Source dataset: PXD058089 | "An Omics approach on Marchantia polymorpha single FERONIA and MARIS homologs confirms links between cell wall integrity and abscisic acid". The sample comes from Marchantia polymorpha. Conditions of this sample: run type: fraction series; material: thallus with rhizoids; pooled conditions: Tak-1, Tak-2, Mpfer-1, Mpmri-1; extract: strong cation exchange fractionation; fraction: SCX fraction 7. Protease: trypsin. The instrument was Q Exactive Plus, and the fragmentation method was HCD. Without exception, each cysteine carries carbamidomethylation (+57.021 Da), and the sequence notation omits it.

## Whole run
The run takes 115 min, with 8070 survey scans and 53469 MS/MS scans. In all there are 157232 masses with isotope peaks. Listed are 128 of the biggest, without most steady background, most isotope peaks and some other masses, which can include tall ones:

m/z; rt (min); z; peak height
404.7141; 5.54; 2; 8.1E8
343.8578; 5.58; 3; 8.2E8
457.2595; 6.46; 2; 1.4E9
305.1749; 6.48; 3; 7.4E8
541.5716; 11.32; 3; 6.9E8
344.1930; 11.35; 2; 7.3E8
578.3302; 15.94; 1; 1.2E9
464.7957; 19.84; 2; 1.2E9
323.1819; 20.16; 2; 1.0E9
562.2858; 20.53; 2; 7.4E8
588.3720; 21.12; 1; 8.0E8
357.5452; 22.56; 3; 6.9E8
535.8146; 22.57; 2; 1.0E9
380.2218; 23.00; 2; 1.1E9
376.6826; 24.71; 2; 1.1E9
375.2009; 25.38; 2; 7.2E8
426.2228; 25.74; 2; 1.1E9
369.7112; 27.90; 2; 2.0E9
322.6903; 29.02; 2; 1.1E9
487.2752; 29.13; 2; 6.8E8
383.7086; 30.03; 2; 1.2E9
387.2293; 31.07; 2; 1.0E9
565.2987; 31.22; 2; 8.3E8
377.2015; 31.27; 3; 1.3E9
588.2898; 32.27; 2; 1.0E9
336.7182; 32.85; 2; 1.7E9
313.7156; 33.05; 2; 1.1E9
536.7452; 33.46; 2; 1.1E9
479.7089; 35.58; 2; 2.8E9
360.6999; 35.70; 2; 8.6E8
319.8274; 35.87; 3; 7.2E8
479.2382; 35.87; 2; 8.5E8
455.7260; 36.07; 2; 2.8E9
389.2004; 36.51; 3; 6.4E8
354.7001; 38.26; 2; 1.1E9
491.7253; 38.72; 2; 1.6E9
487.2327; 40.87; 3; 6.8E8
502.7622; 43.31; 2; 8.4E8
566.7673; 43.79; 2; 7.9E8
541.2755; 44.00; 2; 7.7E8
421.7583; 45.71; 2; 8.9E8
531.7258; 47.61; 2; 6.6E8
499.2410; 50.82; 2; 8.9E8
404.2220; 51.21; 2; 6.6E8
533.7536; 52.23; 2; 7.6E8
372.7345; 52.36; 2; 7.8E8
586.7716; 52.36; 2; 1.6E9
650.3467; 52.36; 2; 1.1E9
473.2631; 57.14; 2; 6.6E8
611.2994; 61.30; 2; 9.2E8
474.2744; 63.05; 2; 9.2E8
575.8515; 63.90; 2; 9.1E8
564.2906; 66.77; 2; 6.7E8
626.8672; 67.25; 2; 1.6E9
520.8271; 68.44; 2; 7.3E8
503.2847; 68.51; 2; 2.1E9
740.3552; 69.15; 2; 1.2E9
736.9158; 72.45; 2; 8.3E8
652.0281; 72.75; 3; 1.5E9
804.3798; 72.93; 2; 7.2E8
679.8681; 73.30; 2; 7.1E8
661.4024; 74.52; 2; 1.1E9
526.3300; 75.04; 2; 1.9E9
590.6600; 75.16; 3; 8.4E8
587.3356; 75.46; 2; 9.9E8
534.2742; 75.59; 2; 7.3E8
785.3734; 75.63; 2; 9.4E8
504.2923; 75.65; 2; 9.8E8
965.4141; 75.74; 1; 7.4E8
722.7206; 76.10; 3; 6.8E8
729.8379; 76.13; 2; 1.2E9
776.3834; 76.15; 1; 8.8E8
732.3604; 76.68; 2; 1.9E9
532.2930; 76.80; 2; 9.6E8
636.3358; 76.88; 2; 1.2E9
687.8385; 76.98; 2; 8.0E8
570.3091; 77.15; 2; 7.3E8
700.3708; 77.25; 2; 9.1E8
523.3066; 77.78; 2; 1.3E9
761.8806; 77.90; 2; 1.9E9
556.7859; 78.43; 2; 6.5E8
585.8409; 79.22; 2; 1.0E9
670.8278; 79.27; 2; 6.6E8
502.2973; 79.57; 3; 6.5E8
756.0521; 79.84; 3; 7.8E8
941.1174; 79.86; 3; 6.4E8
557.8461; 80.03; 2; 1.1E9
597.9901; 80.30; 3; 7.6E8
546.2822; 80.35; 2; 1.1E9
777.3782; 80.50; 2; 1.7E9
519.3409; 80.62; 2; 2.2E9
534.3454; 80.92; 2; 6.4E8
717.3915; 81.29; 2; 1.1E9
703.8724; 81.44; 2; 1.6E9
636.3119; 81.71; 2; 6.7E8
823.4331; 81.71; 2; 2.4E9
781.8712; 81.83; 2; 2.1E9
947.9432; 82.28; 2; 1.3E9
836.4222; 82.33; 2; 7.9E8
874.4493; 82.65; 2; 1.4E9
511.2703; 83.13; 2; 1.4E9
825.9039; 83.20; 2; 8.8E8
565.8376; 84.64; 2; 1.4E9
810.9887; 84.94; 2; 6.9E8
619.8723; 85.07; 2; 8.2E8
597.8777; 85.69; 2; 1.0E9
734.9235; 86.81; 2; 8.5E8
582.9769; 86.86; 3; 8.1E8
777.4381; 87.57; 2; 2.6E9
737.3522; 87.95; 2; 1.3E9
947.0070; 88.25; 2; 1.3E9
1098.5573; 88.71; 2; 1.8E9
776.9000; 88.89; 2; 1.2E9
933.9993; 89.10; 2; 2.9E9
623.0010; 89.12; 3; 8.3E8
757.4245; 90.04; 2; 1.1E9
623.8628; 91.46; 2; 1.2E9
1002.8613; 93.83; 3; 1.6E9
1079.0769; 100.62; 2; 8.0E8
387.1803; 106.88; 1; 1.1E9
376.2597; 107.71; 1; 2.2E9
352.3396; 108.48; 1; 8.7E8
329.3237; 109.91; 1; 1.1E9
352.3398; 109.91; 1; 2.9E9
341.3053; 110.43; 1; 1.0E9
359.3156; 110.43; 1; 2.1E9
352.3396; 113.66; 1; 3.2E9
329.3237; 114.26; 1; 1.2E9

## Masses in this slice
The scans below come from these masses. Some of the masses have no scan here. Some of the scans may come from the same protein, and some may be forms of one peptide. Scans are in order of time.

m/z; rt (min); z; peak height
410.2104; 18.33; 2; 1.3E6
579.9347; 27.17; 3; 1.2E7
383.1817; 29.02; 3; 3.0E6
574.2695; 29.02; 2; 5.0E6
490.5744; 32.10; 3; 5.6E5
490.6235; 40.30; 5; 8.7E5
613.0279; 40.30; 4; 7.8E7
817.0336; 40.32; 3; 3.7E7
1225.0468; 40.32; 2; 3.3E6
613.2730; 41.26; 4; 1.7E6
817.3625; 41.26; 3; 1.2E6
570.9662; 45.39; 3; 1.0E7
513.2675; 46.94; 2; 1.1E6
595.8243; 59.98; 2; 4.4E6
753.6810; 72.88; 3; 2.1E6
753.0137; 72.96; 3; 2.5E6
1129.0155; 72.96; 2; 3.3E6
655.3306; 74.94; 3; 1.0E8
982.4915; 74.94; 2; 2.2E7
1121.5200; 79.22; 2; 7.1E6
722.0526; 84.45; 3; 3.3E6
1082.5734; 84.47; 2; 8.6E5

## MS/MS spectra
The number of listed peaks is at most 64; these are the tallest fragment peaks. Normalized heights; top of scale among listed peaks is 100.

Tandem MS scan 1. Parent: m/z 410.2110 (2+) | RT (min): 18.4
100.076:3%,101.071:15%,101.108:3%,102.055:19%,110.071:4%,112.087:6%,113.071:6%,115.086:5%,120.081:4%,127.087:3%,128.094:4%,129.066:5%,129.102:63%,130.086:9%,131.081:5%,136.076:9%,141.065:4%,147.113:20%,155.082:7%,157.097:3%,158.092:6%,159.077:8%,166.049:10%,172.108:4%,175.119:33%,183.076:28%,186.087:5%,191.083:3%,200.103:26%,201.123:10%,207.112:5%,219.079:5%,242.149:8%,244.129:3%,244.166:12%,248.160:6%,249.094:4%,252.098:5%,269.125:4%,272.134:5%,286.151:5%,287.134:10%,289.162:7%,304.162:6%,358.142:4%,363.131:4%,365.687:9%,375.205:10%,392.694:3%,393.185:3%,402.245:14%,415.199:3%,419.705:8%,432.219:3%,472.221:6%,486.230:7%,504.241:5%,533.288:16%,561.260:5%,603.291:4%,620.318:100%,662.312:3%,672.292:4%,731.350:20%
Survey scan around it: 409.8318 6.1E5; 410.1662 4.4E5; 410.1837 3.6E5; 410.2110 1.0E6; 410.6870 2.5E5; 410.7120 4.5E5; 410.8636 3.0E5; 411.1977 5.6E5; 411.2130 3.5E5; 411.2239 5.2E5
Labelled peaks: y1 +R = 175.119; y2 +N = 289.162; y3 +L = 402.245; y4 +M = 533.288; y5 +S = 620.318; b2 +AQ = 200.103; b3 +S = 287.134; y1-NH3 = 158.092; y2-NH3 = 272.134; y5-NH3 = 603.291; y6-NH3 = 731.350; y6-H2O(2+) = 365.687; b2-NH3 = 183.076; b3-H2O = 269.125; a2 = 172.108; internal-SM-CO = 191.083; internal-SM = 219.079; Imm-Q = 101.071; Imm-R-NH3 = 112.087
Sequences that fit:
1. AQSMLNR - 99%
From: Uncharacterized protein (AXG93_3256s1410, A0A176VJ06)

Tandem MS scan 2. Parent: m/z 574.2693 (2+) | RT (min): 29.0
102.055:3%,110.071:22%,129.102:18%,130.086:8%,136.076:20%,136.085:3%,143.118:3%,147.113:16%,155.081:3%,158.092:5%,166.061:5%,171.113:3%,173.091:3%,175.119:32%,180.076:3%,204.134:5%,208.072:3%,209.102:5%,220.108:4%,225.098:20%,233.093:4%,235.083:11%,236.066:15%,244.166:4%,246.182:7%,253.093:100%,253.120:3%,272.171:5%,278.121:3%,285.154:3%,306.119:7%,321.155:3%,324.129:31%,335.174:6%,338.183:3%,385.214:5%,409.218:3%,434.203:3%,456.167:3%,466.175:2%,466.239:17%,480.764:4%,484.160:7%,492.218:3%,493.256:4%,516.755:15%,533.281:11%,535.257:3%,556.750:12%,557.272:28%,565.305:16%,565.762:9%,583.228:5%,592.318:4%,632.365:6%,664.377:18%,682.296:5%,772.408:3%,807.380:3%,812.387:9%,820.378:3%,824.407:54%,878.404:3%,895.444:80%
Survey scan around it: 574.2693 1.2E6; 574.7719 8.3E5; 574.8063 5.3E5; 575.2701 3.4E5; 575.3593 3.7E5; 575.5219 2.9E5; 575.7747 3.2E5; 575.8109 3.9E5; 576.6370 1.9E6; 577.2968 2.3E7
Labelled peaks: y1 +R = 175.119; y2 +Y = 338.183; y3 +A = 409.218; y4 +G = 466.239; y5 +V = 565.305; y6 +V = 664.377; y7 +C = 824.407; y8 +A = 895.444; y9(2+) +H = 516.755; b2 +DH = 253.093; b3 +A = 324.129; b4 +C = 484.160; b5 +V = 583.228; b6 +V = 682.296; y1-NH3 = 158.092; y2-NH3 = 321.155; y7-NH3 = 807.380; b2-H2O = 235.083; b3-H2O = 306.119; a2 = 225.098; a4 = 456.167; internal-HA = 209.102; Imm-H = 110.071; Imm-Y = 136.076
Sequences that fit:
1. DHACVVGAYR - 99%
From: rRNA 2'-O-methyltransferase fibrillarin (AXG93_3256s1430, A0A176VMA2)

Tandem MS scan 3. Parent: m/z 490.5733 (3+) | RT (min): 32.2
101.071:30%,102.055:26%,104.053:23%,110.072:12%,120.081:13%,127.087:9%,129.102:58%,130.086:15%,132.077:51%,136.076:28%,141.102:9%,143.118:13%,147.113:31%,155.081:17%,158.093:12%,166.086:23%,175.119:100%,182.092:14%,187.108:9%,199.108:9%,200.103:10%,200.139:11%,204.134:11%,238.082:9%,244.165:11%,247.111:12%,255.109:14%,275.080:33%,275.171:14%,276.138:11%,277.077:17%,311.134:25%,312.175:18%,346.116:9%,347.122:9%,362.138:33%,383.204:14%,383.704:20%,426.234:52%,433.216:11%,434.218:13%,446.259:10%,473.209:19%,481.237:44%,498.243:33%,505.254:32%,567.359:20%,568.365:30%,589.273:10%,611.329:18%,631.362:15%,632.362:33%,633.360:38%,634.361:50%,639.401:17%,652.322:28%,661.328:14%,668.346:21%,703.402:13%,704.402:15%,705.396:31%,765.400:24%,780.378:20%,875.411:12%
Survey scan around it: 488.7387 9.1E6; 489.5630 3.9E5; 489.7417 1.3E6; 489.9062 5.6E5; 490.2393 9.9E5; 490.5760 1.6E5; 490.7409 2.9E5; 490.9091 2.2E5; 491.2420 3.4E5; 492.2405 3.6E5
Labelled peaks: y1 +R = 175.119; y2 +H = 312.175; y4 +GE = 498.243; y5 +L = 611.329; y6 +G = 668.346; y7 +P = 765.400; y7(2+) = 383.204; b2 +VM[+15.9949] = 247.111; b3 +D = 362.138; y1-NH3 = 158.093; Imm-Q = 101.071; Imm-E = 102.055; Imm-M = 104.053; Imm-H = 110.072; y7(2+) iso1 = 383.704
Sequences that fit:
1. VM[+15.9949]DVQNPGLGEHR selected as M+2 - 99%
From: Uncharacterized protein (AXG93_3256s1410, A0A176VJ06)

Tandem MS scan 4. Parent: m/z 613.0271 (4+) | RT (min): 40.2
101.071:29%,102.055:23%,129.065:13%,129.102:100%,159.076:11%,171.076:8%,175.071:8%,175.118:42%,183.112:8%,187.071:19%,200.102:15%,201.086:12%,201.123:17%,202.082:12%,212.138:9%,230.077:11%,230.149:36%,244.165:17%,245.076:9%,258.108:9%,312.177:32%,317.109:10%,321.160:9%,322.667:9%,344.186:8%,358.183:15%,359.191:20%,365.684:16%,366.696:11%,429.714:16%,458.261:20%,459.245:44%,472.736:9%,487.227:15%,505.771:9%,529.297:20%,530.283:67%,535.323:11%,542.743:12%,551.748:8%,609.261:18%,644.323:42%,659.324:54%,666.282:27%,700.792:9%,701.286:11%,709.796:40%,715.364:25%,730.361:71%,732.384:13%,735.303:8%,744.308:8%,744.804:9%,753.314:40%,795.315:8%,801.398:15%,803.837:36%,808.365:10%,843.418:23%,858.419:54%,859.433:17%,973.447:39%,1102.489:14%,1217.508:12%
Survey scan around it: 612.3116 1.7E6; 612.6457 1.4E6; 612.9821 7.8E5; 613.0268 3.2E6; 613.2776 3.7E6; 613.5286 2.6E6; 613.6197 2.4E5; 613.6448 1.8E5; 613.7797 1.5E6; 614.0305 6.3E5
Labelled peaks: y1 +R = 175.118; y2 +H = 312.177; y3 +F = 459.245; y4 +A = 530.283; y5 +E = 659.324; y6 +A = 730.361; y6(2+) = 365.684; y7 +A = 801.398; y8 +G = 858.419; y8(2+) = 429.714; y9 +D = 973.447; y9(2+) = 487.227; y10 +E = 1102.489; y10(2+) = 551.748; y11 +D = 1217.508; y11(2+) = 609.261; y12(2+) +N = 666.282; y13(2+) +S = 709.796; y14(2+) +S = 753.314; y15(2+) +T = 803.837; b2 +TK = 230.149; b3 +E = 359.191; b4 +V = 458.261; b5 +A = 529.297; b6 +D = 644.323; b6(2+) = 322.667; b7 +A = 715.364; b7(2+) = 358.183; b8 +Q = 843.418; b9(2+) +T = 472.736; y5-H2O(2+) = 321.160; y10-H2O(2+) = 542.743; y13-H2O(2+) = 700.792; y13-NH3(2+) = 701.286; y14-H2O(2+) = 744.308; y14-NH3(2+) = 744.804; b2-H2O = 212.138; internal-GA = 129.065; internal-AD-CO = 159.076; internal-SS = 175.071; internal-AD = 187.071; internal-AQ = 200.102; internal-AE = 201.086; internal-SN = 202.082; internal-ND = 230.077; internal-DE = 245.076; internal-ADA = 258.108; internal-SND = 317.109; Imm-Q = 101.071; Imm-E = 102.055
Sequences that fit:
1. TKEVADAQTSSNDEDGAAEAFHR - 99%
From: Uncharacterized protein (AXG93_3884s1220, A0A176WC84)

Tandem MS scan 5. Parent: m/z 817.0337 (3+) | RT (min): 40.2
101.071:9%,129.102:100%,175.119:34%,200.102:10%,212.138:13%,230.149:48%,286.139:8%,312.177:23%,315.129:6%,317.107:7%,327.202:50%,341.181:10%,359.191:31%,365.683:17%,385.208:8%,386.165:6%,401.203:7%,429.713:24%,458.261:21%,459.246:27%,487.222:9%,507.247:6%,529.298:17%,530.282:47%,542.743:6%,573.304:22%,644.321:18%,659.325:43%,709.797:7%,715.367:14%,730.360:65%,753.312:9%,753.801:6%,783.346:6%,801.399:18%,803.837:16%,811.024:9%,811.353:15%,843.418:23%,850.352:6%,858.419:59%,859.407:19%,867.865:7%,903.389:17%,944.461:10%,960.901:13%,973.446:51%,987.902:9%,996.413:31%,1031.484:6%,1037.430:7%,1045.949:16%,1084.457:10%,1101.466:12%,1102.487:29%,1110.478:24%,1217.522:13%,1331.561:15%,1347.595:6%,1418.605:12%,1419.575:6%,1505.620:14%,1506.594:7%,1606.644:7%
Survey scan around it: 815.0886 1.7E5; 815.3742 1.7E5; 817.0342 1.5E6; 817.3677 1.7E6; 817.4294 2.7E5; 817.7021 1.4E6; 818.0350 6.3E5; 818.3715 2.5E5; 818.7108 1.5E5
Same neutral mass as scan 4, at another charge and at about the same time. Recurring here: scan 4's y8(2+), y9, y9(2+), y10, y11, y13(2+), y14(2+) and y15(2+).
Labelled peaks: y1 +R = 175.119; y2 +H = 312.177; y3 +F = 459.246; y4 +A = 530.282; y5 +E = 659.325; y6 +A = 730.360; y6(2+) = 365.683; y7 +A = 801.399; y7(2+) = 401.203; y8 +G = 858.419; y8(2+) = 429.713; y9 +D = 973.446; y9(2+) = 487.222; y10 +E = 1102.487; y11 +D = 1217.522; y12 +N = 1331.561; y13 +S = 1418.605; y13(2+) = 709.797; y14 +S = 1505.620; y14(2+) = 753.312; y15(2+) +T = 803.837; y16(2+) +Q = 867.865; y17(2+) +A = 903.389; y18(2+) +D = 960.901; y19(2+) +A = 996.413; y20(2+) +V = 1045.949; y21(2+) +E = 1110.478; y22(3+) +K = 783.346; b2 +TK = 230.149; b3 +E = 359.191; b4 +V = 458.261; b5 +A = 529.298; b6 +D = 644.321; b7 +A = 715.367; b8 +Q = 843.418; b9 +T = 944.461; b13 = 1347.595; y10-H2O(2+) = 542.743; y19-NH3(2+) = 987.902; y20-NH3(2+) = 1037.430; y21-H2O(2+) = 1101.466; b2-H2O = 212.138; b3-H2O = 341.181; b10-H2O(2+) = 507.247; precursor-H2O(3+) = 811.024; precursor-NH3(3+) = 811.353; internal-AQ = 200.102; internal-VAD = 286.139; internal-DAQ = 315.129; internal-SND = 317.107; internal-ADAQ = 386.165; Imm-Q = 101.071
Sequences that fit:
1. TKEVADAQTSSNDEDGAAEAFHR - 99%
From: Uncharacterized protein (AXG93_3884s1220, A0A176WC84)

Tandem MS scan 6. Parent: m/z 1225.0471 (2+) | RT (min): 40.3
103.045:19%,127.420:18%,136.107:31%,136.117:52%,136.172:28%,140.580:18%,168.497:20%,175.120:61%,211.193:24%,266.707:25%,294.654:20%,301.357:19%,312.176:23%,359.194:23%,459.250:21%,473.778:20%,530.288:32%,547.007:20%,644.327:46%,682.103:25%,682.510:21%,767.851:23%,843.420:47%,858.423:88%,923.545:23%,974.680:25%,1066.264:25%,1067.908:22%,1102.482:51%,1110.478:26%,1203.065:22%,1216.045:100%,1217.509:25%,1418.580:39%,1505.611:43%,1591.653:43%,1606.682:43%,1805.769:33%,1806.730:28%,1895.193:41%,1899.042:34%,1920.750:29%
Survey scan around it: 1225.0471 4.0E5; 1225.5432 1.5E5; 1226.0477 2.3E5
The same neutral mass as scan 4, in a different charge state and at about the same time. Shared peaks include that scan's b8, y1, y2, y3, y4, y8, y10 and y11.
Labelled peaks: y1 +R = 175.120; y2 +H = 312.176; y3 +F = 459.250; y4 +A = 530.288; y8 = 858.423; y10 +ED = 1102.482; y11 +D = 1217.509; y13 +SN = 1418.580; y14 +S = 1505.611; y15 +T = 1606.682; y17 +AQ = 1805.769; y21(2+) = 1110.478; b3 +TKE = 359.194; b6 +VAD = 644.327; b8 +AQ = 843.420; b15 = 1591.653; precursor-H2O(2+) = 1216.045
Sequences that fit:
1. TKEVADAQTSSNDEDGAAEAFHR - 99%
From: Uncharacterized protein (AXG93_3884s1220, A0A176WC84)

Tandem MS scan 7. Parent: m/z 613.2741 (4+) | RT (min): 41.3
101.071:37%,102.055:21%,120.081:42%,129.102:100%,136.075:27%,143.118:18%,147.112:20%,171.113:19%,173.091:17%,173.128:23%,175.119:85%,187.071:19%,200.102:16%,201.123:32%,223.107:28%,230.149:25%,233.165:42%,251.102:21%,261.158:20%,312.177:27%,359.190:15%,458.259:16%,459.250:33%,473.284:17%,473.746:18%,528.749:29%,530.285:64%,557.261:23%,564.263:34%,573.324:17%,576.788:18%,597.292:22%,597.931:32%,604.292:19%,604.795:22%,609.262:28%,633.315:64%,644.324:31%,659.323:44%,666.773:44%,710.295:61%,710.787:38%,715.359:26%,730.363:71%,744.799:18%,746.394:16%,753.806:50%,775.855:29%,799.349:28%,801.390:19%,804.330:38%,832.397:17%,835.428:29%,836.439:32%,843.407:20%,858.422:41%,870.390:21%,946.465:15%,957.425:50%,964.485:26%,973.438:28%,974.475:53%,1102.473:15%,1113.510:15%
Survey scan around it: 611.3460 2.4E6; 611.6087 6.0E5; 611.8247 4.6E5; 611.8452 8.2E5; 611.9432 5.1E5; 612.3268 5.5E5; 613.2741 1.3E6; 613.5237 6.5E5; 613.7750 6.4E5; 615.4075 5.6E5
Compared with scan 6, the neutral mass is about 0.99 Da heavier. The peaks in common include that scan's b3, b6, b8, y1, y2, y3, y4 and y8.
Labelled peaks: y1 +R = 175.119; y2 +H = 312.177; y3 +F = 459.250; y4 +A = 530.285; y5 +E = 659.323; y6 +A = 730.363; y7 +A = 801.390; y8 +G = 858.422; y9 +D = 973.438; y11(2+) +DE = 609.262; y12(2+) +N[+0.9840] = 666.773; y13(2+) +S = 710.295; y14(2+) +S = 753.806; y15(2+) +T = 804.330; b2 +TK = 230.149; b3 +E = 359.190; b4 +V = 458.259; b6 +AD = 644.324; b7 +A = 715.359; b8 +Q = 843.407; y14-H2O(2+) = 744.799; internal-VA-CO = 143.118; internal-VA = 171.113; internal-AD = 187.071; internal-AQ = 200.102; Imm-Q = 101.071; Imm-E = 102.055; Imm-F = 120.081
Sequences that fit:
1. TKEVADAQTSSN[+0.9840]DEDGAAEAFHR - 98%
From: Uncharacterized protein (AXG93_3884s1220, A0A176WC84)

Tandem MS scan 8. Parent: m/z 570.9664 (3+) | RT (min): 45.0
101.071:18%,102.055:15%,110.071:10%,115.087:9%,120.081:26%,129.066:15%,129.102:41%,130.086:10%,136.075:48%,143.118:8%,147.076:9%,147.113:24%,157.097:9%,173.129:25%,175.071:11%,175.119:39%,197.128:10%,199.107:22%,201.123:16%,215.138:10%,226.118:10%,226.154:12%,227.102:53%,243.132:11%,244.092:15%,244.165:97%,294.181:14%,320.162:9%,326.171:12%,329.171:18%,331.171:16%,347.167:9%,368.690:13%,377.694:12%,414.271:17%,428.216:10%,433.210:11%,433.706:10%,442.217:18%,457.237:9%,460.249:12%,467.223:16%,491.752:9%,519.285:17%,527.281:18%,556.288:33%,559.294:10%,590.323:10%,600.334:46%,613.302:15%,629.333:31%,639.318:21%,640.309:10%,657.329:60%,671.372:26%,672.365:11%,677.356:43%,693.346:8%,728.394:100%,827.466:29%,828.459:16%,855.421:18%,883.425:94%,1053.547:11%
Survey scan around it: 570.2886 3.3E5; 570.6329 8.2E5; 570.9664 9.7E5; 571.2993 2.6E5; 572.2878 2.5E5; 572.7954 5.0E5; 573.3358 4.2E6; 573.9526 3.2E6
Labelled peaks: no ion series assigned
Sequences that fit: no peptide assigned
Several fragments fit a peptide of similar m/z: SSRPQTPEVGAGEGLPK, 3+, precursor 570.63. Ions: y1 = 147.113; b2 = 175.071; y2 = 244.165; b3 = 331.171; y4 = 414.271; b5 = 556.288; y6 = 600.334; b6 = 657.329; y7 = 671.372; y8 = 728.394; y9 = 827.466; b8 = 883.425

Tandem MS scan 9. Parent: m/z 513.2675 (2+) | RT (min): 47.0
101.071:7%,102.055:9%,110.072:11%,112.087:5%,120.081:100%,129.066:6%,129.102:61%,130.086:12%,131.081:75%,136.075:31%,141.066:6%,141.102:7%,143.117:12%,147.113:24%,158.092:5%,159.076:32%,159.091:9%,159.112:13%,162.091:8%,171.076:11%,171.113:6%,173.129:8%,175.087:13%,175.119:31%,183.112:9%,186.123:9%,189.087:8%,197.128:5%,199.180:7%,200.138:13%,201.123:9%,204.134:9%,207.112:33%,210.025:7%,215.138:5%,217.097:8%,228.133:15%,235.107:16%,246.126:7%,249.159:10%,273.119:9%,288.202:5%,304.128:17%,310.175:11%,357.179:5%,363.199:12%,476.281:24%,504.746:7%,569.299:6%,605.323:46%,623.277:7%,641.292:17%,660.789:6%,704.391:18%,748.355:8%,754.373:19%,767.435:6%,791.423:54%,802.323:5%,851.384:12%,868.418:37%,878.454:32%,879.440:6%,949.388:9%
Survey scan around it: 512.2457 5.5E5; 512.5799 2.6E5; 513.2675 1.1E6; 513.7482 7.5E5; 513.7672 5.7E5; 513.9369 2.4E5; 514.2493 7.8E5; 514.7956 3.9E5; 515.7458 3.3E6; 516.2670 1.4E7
Labelled peaks: y1 +R = 175.119; y3 +ST = 363.199; y4 +L = 476.281; y5 +E = 605.323; y6 +V = 704.391; y7 +S = 791.423; y8 +S = 878.454; b2 +FS = 235.107; y1-NH3 = 158.092; b2-H2O = 217.097; b3-H2O = 304.128; a2 = 207.112; precursor-NH3(2+) = 504.746; Imm-E = 102.055; Imm-R-NH3 = 112.087; Imm-F = 120.081
Sequences that fit:
1. FSSVELSTR - 99%
From: alpha-1,2-Mannosidase (Mp_1g02830, A0AAF6AKV3)

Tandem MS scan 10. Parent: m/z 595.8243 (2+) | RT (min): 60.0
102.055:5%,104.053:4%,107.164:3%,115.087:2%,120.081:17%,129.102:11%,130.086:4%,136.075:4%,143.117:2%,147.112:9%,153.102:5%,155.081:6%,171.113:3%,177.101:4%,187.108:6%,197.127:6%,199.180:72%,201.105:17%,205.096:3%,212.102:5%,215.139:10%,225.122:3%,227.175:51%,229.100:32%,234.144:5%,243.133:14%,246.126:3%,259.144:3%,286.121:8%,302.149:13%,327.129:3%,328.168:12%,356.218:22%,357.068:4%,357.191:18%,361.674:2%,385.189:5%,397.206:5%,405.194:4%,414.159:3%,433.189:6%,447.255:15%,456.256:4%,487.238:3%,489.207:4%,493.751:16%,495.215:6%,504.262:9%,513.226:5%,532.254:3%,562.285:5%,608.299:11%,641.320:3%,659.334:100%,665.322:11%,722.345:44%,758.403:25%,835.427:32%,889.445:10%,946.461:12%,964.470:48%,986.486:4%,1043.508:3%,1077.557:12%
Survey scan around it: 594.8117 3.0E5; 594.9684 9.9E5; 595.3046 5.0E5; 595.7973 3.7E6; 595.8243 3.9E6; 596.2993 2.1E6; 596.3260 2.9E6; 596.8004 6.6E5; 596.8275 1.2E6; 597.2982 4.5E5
Labelled peaks: y1 +K = 147.112; y2 +S = 234.144; y3 +Y = 397.206; y5 +PN = 608.299; y6 +G = 665.322; y7 +G = 722.345; y7(2+) = 361.674; y8 +L = 835.427; y9 +E = 964.470; y10 +L = 1077.557; b2 +IL = 227.175; b3 +E = 356.218; y1-H2O = 129.102; y1-NH3 = 130.086; y9-H2O = 946.461; a2 = 199.180; internal-LG-CO = 143.117; internal-GP = 155.081; internal-LG = 171.113; internal-PN = 212.102; internal-LE-CO = 215.139; internal-LE-H2O = 225.122; internal-LE = 243.133; Imm-E = 102.055; Imm-Y = 136.075
Sequences that fit:
1. ILELGGPNYSK - 99%
From: Uncharacterized protein (AXG93_3256s1410, A0A176VJ06)

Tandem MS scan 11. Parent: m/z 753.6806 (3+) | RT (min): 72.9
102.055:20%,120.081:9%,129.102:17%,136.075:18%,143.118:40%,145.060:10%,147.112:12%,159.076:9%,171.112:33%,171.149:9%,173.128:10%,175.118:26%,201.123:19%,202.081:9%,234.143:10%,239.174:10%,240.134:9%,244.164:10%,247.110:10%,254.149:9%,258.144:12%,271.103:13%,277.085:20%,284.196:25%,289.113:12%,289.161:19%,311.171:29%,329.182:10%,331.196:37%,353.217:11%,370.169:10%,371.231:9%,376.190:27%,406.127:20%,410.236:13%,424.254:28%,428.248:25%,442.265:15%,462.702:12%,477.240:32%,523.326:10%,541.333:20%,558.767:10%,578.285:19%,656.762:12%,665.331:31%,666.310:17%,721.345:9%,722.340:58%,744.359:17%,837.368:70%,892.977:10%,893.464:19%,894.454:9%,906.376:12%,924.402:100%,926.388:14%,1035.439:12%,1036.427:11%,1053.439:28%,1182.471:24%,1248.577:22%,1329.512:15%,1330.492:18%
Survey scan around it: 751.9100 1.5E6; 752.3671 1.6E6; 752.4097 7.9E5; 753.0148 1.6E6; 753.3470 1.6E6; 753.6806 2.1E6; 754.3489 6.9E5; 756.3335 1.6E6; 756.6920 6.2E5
Labelled peaks: y1 +R = 175.118; y3 +GG = 289.161; y4 +S = 376.190; y5 +T = 477.240; y6 +T = 578.285; y8 +GS = 722.340; y9 +N[+0.9840] = 837.368; y10 +S = 924.402; y10(2+) = 462.702; y11 +E = 1053.439; y13 +M[+15.9949]E = 1329.512; b2 +GL = 171.112; b3 +I = 284.196; b4 +S = 371.231; b5 +A = 442.265; b6 +V = 541.333; y11-H2O = 1035.439; b4-H2O = 353.217; b5-H2O = 424.254; b6-H2O = 523.326; a2 = 143.118; internal-GS = 145.060; internal-SA = 159.076; internal-IS-CO = 173.128; internal-IS = 201.123; internal-SN = 202.081; internal-SAV-H2O = 240.134; internal-VM[+15.9949] = 247.110; internal-SAV = 258.144; internal-SNS-H2O = 271.103; internal-M[+15.9949]E = 277.085; internal-SNS = 289.113; internal-M[+15.9949]EE = 406.127; Imm-E = 102.055
Sequences that fit:
1. GLISAVSNSVM[+15.9949]EESN[+0.9840]GSTTSGGR selected as M+2 - 90%
From: Uncharacterized protein (AXG93_3884s1220, A0A176WC84)

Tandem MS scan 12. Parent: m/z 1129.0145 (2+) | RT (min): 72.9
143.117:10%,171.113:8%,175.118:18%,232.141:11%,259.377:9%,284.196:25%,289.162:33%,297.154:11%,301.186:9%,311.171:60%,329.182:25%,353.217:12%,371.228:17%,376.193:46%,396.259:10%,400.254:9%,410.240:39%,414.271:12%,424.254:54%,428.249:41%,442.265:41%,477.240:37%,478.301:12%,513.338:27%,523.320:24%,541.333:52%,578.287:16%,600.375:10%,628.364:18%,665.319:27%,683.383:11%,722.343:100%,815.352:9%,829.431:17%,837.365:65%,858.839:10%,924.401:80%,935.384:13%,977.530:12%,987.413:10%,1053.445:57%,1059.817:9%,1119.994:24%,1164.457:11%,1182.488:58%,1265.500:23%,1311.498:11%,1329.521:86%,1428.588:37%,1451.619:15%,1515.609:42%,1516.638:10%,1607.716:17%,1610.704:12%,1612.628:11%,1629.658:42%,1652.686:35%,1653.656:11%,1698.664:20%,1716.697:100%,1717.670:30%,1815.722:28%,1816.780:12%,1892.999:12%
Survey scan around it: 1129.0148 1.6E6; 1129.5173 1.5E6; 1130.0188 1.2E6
Labelled peaks: y1 +R = 175.118; y2 +G = 232.141; y3 +G = 289.162; y4 +S = 376.193; y5 +T = 477.240; y6 +T = 578.287; y7 +S = 665.319; y8 +G = 722.343; y9 +N[+0.9840] = 837.365; y10 +S = 924.401; y11 +E = 1053.445; y12 +E = 1182.488; y13 +M[+15.9949] = 1329.521; y14 +V = 1428.588; y15 +S = 1515.609; y16 +N = 1629.658; y17 +S = 1716.697; y20(2+) +SAV = 987.413; b2 +GL = 171.113; b3 +I = 284.196; b4 +S = 371.228; b5 +A = 442.265; b6 +V = 541.333; b7 +S = 628.364; b9 +NS = 829.431; y13-H2O = 1311.498; y15-CH4SO = 1451.619; y16-NH3 = 1612.628; y17-CH4SO = 1652.686; y19-NH3(2+) = 935.384; b4-H2O = 353.217; b5-H2O = 424.254; b6-H2O = 523.320; a2 = 143.117; a5 = 414.271; a6 = 513.338; a7 = 600.375
Sequences that fit:
1. GLISAVSNSVM[+15.9949]EESN[+0.9840]GSTTSGGR - 99%
From: Uncharacterized protein (AXG93_3884s1220, A0A176WC84)

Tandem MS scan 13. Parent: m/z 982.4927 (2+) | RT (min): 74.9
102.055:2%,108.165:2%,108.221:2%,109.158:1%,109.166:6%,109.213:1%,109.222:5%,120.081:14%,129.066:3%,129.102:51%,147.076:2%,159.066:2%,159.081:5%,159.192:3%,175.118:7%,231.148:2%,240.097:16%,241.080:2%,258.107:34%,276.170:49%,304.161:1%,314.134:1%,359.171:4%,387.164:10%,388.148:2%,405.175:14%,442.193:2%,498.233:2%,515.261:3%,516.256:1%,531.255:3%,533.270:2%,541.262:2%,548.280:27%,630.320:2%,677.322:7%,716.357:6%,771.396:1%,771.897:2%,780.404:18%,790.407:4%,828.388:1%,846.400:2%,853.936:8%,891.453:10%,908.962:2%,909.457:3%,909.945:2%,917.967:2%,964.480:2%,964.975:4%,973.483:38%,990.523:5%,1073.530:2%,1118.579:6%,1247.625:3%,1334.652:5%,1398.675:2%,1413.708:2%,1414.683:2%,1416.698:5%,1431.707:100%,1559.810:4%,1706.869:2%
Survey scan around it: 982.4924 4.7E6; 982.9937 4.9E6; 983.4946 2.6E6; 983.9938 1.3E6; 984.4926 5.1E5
Labelled peaks: y1 +R = 175.118; y2 +E = 304.161; y4 +PF = 548.280; y5 +E = 677.322; y6 +L = 790.407; y7 +T = 891.453; y8 +V = 990.523; y9 +Q = 1118.579; y10 +E = 1247.625; y11 +S = 1334.652; y12 +P = 1431.707; y12(2+) = 716.357; y13 +K = 1559.810; y13(2+) = 780.404; y14 +F = 1706.869; y14(2+) = 853.936; y15(2+) +Q = 917.967; b2 +EQ = 258.107; b3 +F = 405.175; b4 +K = 533.270; b5 +P = 630.320; b7 +SE = 846.400; b9 +QV = 1073.530; b12 +TLE = 1416.698; y4-NH3 = 531.255; y12-H2O = 1413.708; y12-NH3 = 1414.683; y13-H2O(2+) = 771.396; y13-NH3(2+) = 771.897; y15-H2O(2+) = 908.962; y15-NH3(2+) = 909.457; b2-H2O = 240.097; b2-NH3 = 241.080; b3-H2O = 387.164; b3-NH3 = 388.148; b4-H2O = 515.261; b7-H2O = 828.388; b12-H2O = 1398.675; a1 = 102.055; precursor-H2O(2+) = 973.483; internal-FK = 276.170; internal-PSE = 314.134; internal-PSEQ = 442.193; internal-PSEQV = 541.262; Imm-F = 120.081
Sequences that fit:
1. EQFKPSEQVTLEPFER - 99%
From: rRNA 2'-O-methyltransferase fibrillarin (AXG93_3256s1430, A0A176VMA2)

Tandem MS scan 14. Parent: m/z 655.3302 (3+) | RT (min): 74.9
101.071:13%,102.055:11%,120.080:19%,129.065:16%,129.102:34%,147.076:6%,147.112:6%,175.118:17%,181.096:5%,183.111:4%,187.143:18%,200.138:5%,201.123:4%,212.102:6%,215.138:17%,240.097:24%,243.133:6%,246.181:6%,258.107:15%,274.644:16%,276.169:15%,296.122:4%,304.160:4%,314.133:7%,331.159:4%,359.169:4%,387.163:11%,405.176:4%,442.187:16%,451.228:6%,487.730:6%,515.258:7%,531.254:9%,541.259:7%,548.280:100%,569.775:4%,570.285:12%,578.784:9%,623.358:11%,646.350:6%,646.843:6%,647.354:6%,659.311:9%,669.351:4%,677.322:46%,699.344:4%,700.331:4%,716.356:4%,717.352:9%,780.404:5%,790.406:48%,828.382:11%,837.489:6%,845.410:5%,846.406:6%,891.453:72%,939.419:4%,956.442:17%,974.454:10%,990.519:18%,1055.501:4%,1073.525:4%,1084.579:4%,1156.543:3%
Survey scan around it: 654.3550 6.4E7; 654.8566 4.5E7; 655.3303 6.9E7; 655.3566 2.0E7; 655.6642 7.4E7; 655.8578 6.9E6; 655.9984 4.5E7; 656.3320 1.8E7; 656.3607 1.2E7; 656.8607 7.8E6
The same neutral mass as scan 13, in a different charge state and at about the same time. Shared peaks include that scan's y2, y4, y5, y6, y7, y8, y12(2+) and y13(2+).
Labelled peaks: y1 +R = 175.118; y2 +E = 304.160; y3 +F = 451.228; y4 +P = 548.280; y4(2+) = 274.644; y5 +E = 677.322; y6 +L = 790.406; y7 +T = 891.453; y8 +V = 990.519; y12(2+) = 716.356; y13(2+) +K = 780.404; b2 +EQ = 258.107; b3 +F = 405.176; b6 +KPS = 717.352; b8 +EQ = 974.454; b8(2+) = 487.730; b9 +V = 1073.525; y4-NH3 = 531.254; y5-H2O = 659.311; b2-H2O = 240.097; b3-H2O = 387.163; b4-H2O = 515.258; b6-H2O = 699.344; b6-NH3 = 700.331; b7-H2O = 828.382; b8-H2O = 956.442; b9-H2O = 1055.501; b10-H2O(2+) = 578.784; a1 = 102.055; internal-VT-H2O = 183.111; internal-TL-CO = 187.143; internal-VT = 201.123; internal-TL = 215.138; internal-LE = 243.133; internal-FK = 276.169; internal-PSE-H2O = 296.122; internal-PSE = 314.133; internal-PSEQV = 541.259; Imm-Q = 101.071; Imm-F = 120.080
Sequences that fit:
1. EQFKPSEQVTLEPFER - 99%
From: rRNA 2'-O-methyltransferase fibrillarin (AXG93_3256s1430, A0A176VMA2)

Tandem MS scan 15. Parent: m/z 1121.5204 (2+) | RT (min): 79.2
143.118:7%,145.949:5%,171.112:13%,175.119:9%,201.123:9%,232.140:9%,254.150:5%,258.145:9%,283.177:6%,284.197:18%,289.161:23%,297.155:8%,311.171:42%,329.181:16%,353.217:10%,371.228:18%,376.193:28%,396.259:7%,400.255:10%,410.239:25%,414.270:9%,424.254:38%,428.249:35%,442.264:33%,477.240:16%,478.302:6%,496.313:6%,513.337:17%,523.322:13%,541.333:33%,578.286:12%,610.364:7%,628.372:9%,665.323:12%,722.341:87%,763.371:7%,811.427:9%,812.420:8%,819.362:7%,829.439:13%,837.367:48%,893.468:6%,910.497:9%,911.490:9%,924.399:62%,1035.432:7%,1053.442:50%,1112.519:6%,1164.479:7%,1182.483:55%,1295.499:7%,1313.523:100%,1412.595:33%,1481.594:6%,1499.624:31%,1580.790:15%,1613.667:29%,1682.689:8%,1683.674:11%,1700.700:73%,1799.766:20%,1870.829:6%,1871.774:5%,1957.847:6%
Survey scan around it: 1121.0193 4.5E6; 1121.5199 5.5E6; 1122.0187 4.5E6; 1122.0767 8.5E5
Labelled peaks: y1 +R = 175.119; y2 +G = 232.140; y3 +G = 289.161; y4 +S = 376.193; y5 +T = 477.240; y6 +T = 578.286; y7 +S = 665.323; y8 +G = 722.341; y9 +N[+0.9840] = 837.367; y10 +S = 924.399; y11 +E = 1053.442; y12 +E = 1182.483; y13 +M = 1313.523; y14 +V = 1412.595; y15 +S = 1499.624; y16 +N = 1613.667; y17 +S = 1700.700; y18 +V = 1799.766; y20 +SA = 1957.847; b2 +GL = 171.112; b3 +I = 284.197; b4 +S = 371.228; b5 +A = 442.264; b6 +V = 541.333; b9 +SNS = 829.439; y9-H2O = 819.362; y11-H2O = 1035.432; y12-H2O = 1164.479; y17-H2O = 1682.689; y17-NH3 = 1683.674; b4-H2O = 353.217; b5-H2O = 424.254; b6-H2O = 523.322; b9-H2O = 811.427; b9-NH3 = 812.420; b10-H2O = 910.497; a2 = 143.118; a5 = 414.270; a6 = 513.337; internal-IS = 201.123; internal-SAV = 258.145
Sequences that fit:
1. GLISAVSNSVMEESN[+0.9840]GSTTSGGR selected as M+1 - 90%
From: Uncharacterized protein (AXG93_3884s1220, A0A176WC84)

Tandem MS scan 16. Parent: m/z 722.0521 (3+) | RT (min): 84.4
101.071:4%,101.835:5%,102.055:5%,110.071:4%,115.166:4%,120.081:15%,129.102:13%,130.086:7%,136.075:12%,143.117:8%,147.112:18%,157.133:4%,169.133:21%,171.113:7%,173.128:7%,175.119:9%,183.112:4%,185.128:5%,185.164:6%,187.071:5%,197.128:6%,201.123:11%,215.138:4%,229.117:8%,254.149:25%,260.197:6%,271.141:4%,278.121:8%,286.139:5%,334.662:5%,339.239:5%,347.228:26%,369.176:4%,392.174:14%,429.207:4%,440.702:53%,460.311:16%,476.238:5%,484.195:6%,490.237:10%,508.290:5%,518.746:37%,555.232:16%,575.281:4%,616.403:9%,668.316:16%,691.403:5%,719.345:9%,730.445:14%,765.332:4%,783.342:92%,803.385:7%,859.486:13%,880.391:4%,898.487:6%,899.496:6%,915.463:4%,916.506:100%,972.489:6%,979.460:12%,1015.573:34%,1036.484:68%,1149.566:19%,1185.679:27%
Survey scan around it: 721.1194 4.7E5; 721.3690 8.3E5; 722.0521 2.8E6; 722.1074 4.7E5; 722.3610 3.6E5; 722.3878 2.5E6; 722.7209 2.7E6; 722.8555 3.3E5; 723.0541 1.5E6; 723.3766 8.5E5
Labelled peaks: y1 +K = 147.112; y2 +L = 260.197; y3 +S = 347.228; y4 +I = 460.311; y6 +GV = 616.403; y7 +N = 730.445; y8 +E = 859.486; y9 +G = 916.506; y10 +V = 1015.573; y10(2+) = 508.290; y12 +GL = 1185.679; y14(2+) +PV = 691.403; b5 = 484.195; b6 +A = 555.232; b6(2+) = 278.121; b7 +L = 668.316; b7(2+) = 334.662; b8 +D = 783.342; b8(2+) = 392.174; b9 +P = 880.391; b9(2+) = 440.702; b10 +V = 979.460; b10(2+) = 490.237; b11 +G = 1036.484; b11(2+) = 518.746; b12 +L = 1149.566; b17(2+) = 803.385; y1-H2O = 129.102; y1-NH3 = 130.086; b8-CH4SO = 719.345; b8-H2O = 765.332; b10-CH4SO = 915.463; b11-CH4SO = 972.489; internal-GL-CO = 143.117; internal-AL-CO = 157.133; internal-PV-CO = 169.133; internal-GL = 171.113; internal-IS-CO = 173.128; internal-IS-H2O = 183.112; internal-AL = 185.128; internal-GE = 187.071; internal-PV = 197.128; internal-IS = 201.123; internal-LD = 229.117; internal-PVG = 254.149; internal-NGV = 271.141; internal-VGE = 286.139; internal-DPVG = 369.176; Imm-E = 102.055; Imm-H = 110.071
Sequences that fit:
1. HGAM[+15.9949]AALDPVGLVGENGVISLK - 99%
From: Uncharacterized protein (AXG93_3884s1220, A0A176WC84)

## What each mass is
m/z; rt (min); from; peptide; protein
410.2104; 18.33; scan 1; AQSMLNR; Uncharacterized protein (A0A176VJ06)
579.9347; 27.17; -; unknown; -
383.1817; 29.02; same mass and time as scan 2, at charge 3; DHACVVGAYR; rRNA 2'-O-methyltransferase fibrillarin (A0A176VMA2)
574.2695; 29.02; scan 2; DHACVVGAYR; rRNA 2'-O-methyltransferase fibrillarin (A0A176VMA2)
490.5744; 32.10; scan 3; VM[+15.9949]DVQNPGLGEHR selected as M+2; Uncharacterized protein (A0A176VJ06)
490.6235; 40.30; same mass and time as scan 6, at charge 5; TKEVADAQTSSNDEDGAAEAFHR; Uncharacterized protein (A0A176WC84)
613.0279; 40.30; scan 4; TKEVADAQTSSNDEDGAAEAFHR; Uncharacterized protein (A0A176WC84)
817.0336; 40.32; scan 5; TKEVADAQTSSNDEDGAAEAFHR; Uncharacterized protein (A0A176WC84)
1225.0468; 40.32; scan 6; TKEVADAQTSSNDEDGAAEAFHR; Uncharacterized protein (A0A176WC84)
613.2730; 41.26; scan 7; TKEVADAQTSSN[+0.9840]DEDGAAEAFHR; Uncharacterized protein (A0A176WC84)
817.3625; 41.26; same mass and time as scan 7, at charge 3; TKEVADAQTSSN[+0.9840]DEDGAAEAFHR; Uncharacterized protein (A0A176WC84)
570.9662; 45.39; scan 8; unknown; -
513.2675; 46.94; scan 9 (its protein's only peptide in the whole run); FSSVELSTR; alpha-1,2-Mannosidase (A0AAF6AKV3) (rests on one peptide)
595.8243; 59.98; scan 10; ILELGGPNYSK; Uncharacterized protein (A0A176VJ06)
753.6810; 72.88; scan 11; GLISAVSNSVM[+15.9949]EESN[+0.9840]GSTTSGGR selected as M+2; Uncharacterized protein (A0A176WC84)
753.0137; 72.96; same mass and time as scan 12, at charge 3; GLISAVSNSVM[+15.9949]EESN[+0.9840]GSTTSGGR; Uncharacterized protein (A0A176WC84)
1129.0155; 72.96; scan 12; GLISAVSNSVM[+15.9949]EESN[+0.9840]GSTTSGGR; Uncharacterized protein (A0A176WC84)
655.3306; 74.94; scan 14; EQFKPSEQVTLEPFER; rRNA 2'-O-methyltransferase fibrillarin (A0A176VMA2)
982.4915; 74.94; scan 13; EQFKPSEQVTLEPFER; rRNA 2'-O-methyltransferase fibrillarin (A0A176VMA2)
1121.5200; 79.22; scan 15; GLISAVSNSVMEESN[+0.9840]GSTTSGGR selected as M+1; Uncharacterized protein (A0A176WC84)
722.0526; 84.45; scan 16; HGAM[+15.9949]AALDPVGLVGENGVISLK; Uncharacterized protein (A0A176WC84)
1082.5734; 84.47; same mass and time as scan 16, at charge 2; HGAM[+15.9949]AALDPVGLVGENGVISLK; Uncharacterized protein (A0A176WC84)

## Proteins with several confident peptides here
- Scans 1, 3 and 10: 3 peptides of Uncharacterized protein (AXG93_3256s1410, A0A176VJ06). These scans cover residues 8-14, 58-70 and 92-102 of its 305 residues.
- Scans 2, 13 and 14: 2 peptides of rRNA 2'-O-methyltransferase fibrillarin (AXG93_3256s1430, A0A176VMA2). These scans cover residues 278-303 of its 312 residues.
- Scans 4, 5, 6, 7, 11, 12, 15 and 16: 3 peptides of Uncharacterized protein (AXG93_3884s1220, A0A176WC84). These scans cover residues 269-291, 350-371 and 590-612 of its 616 residues.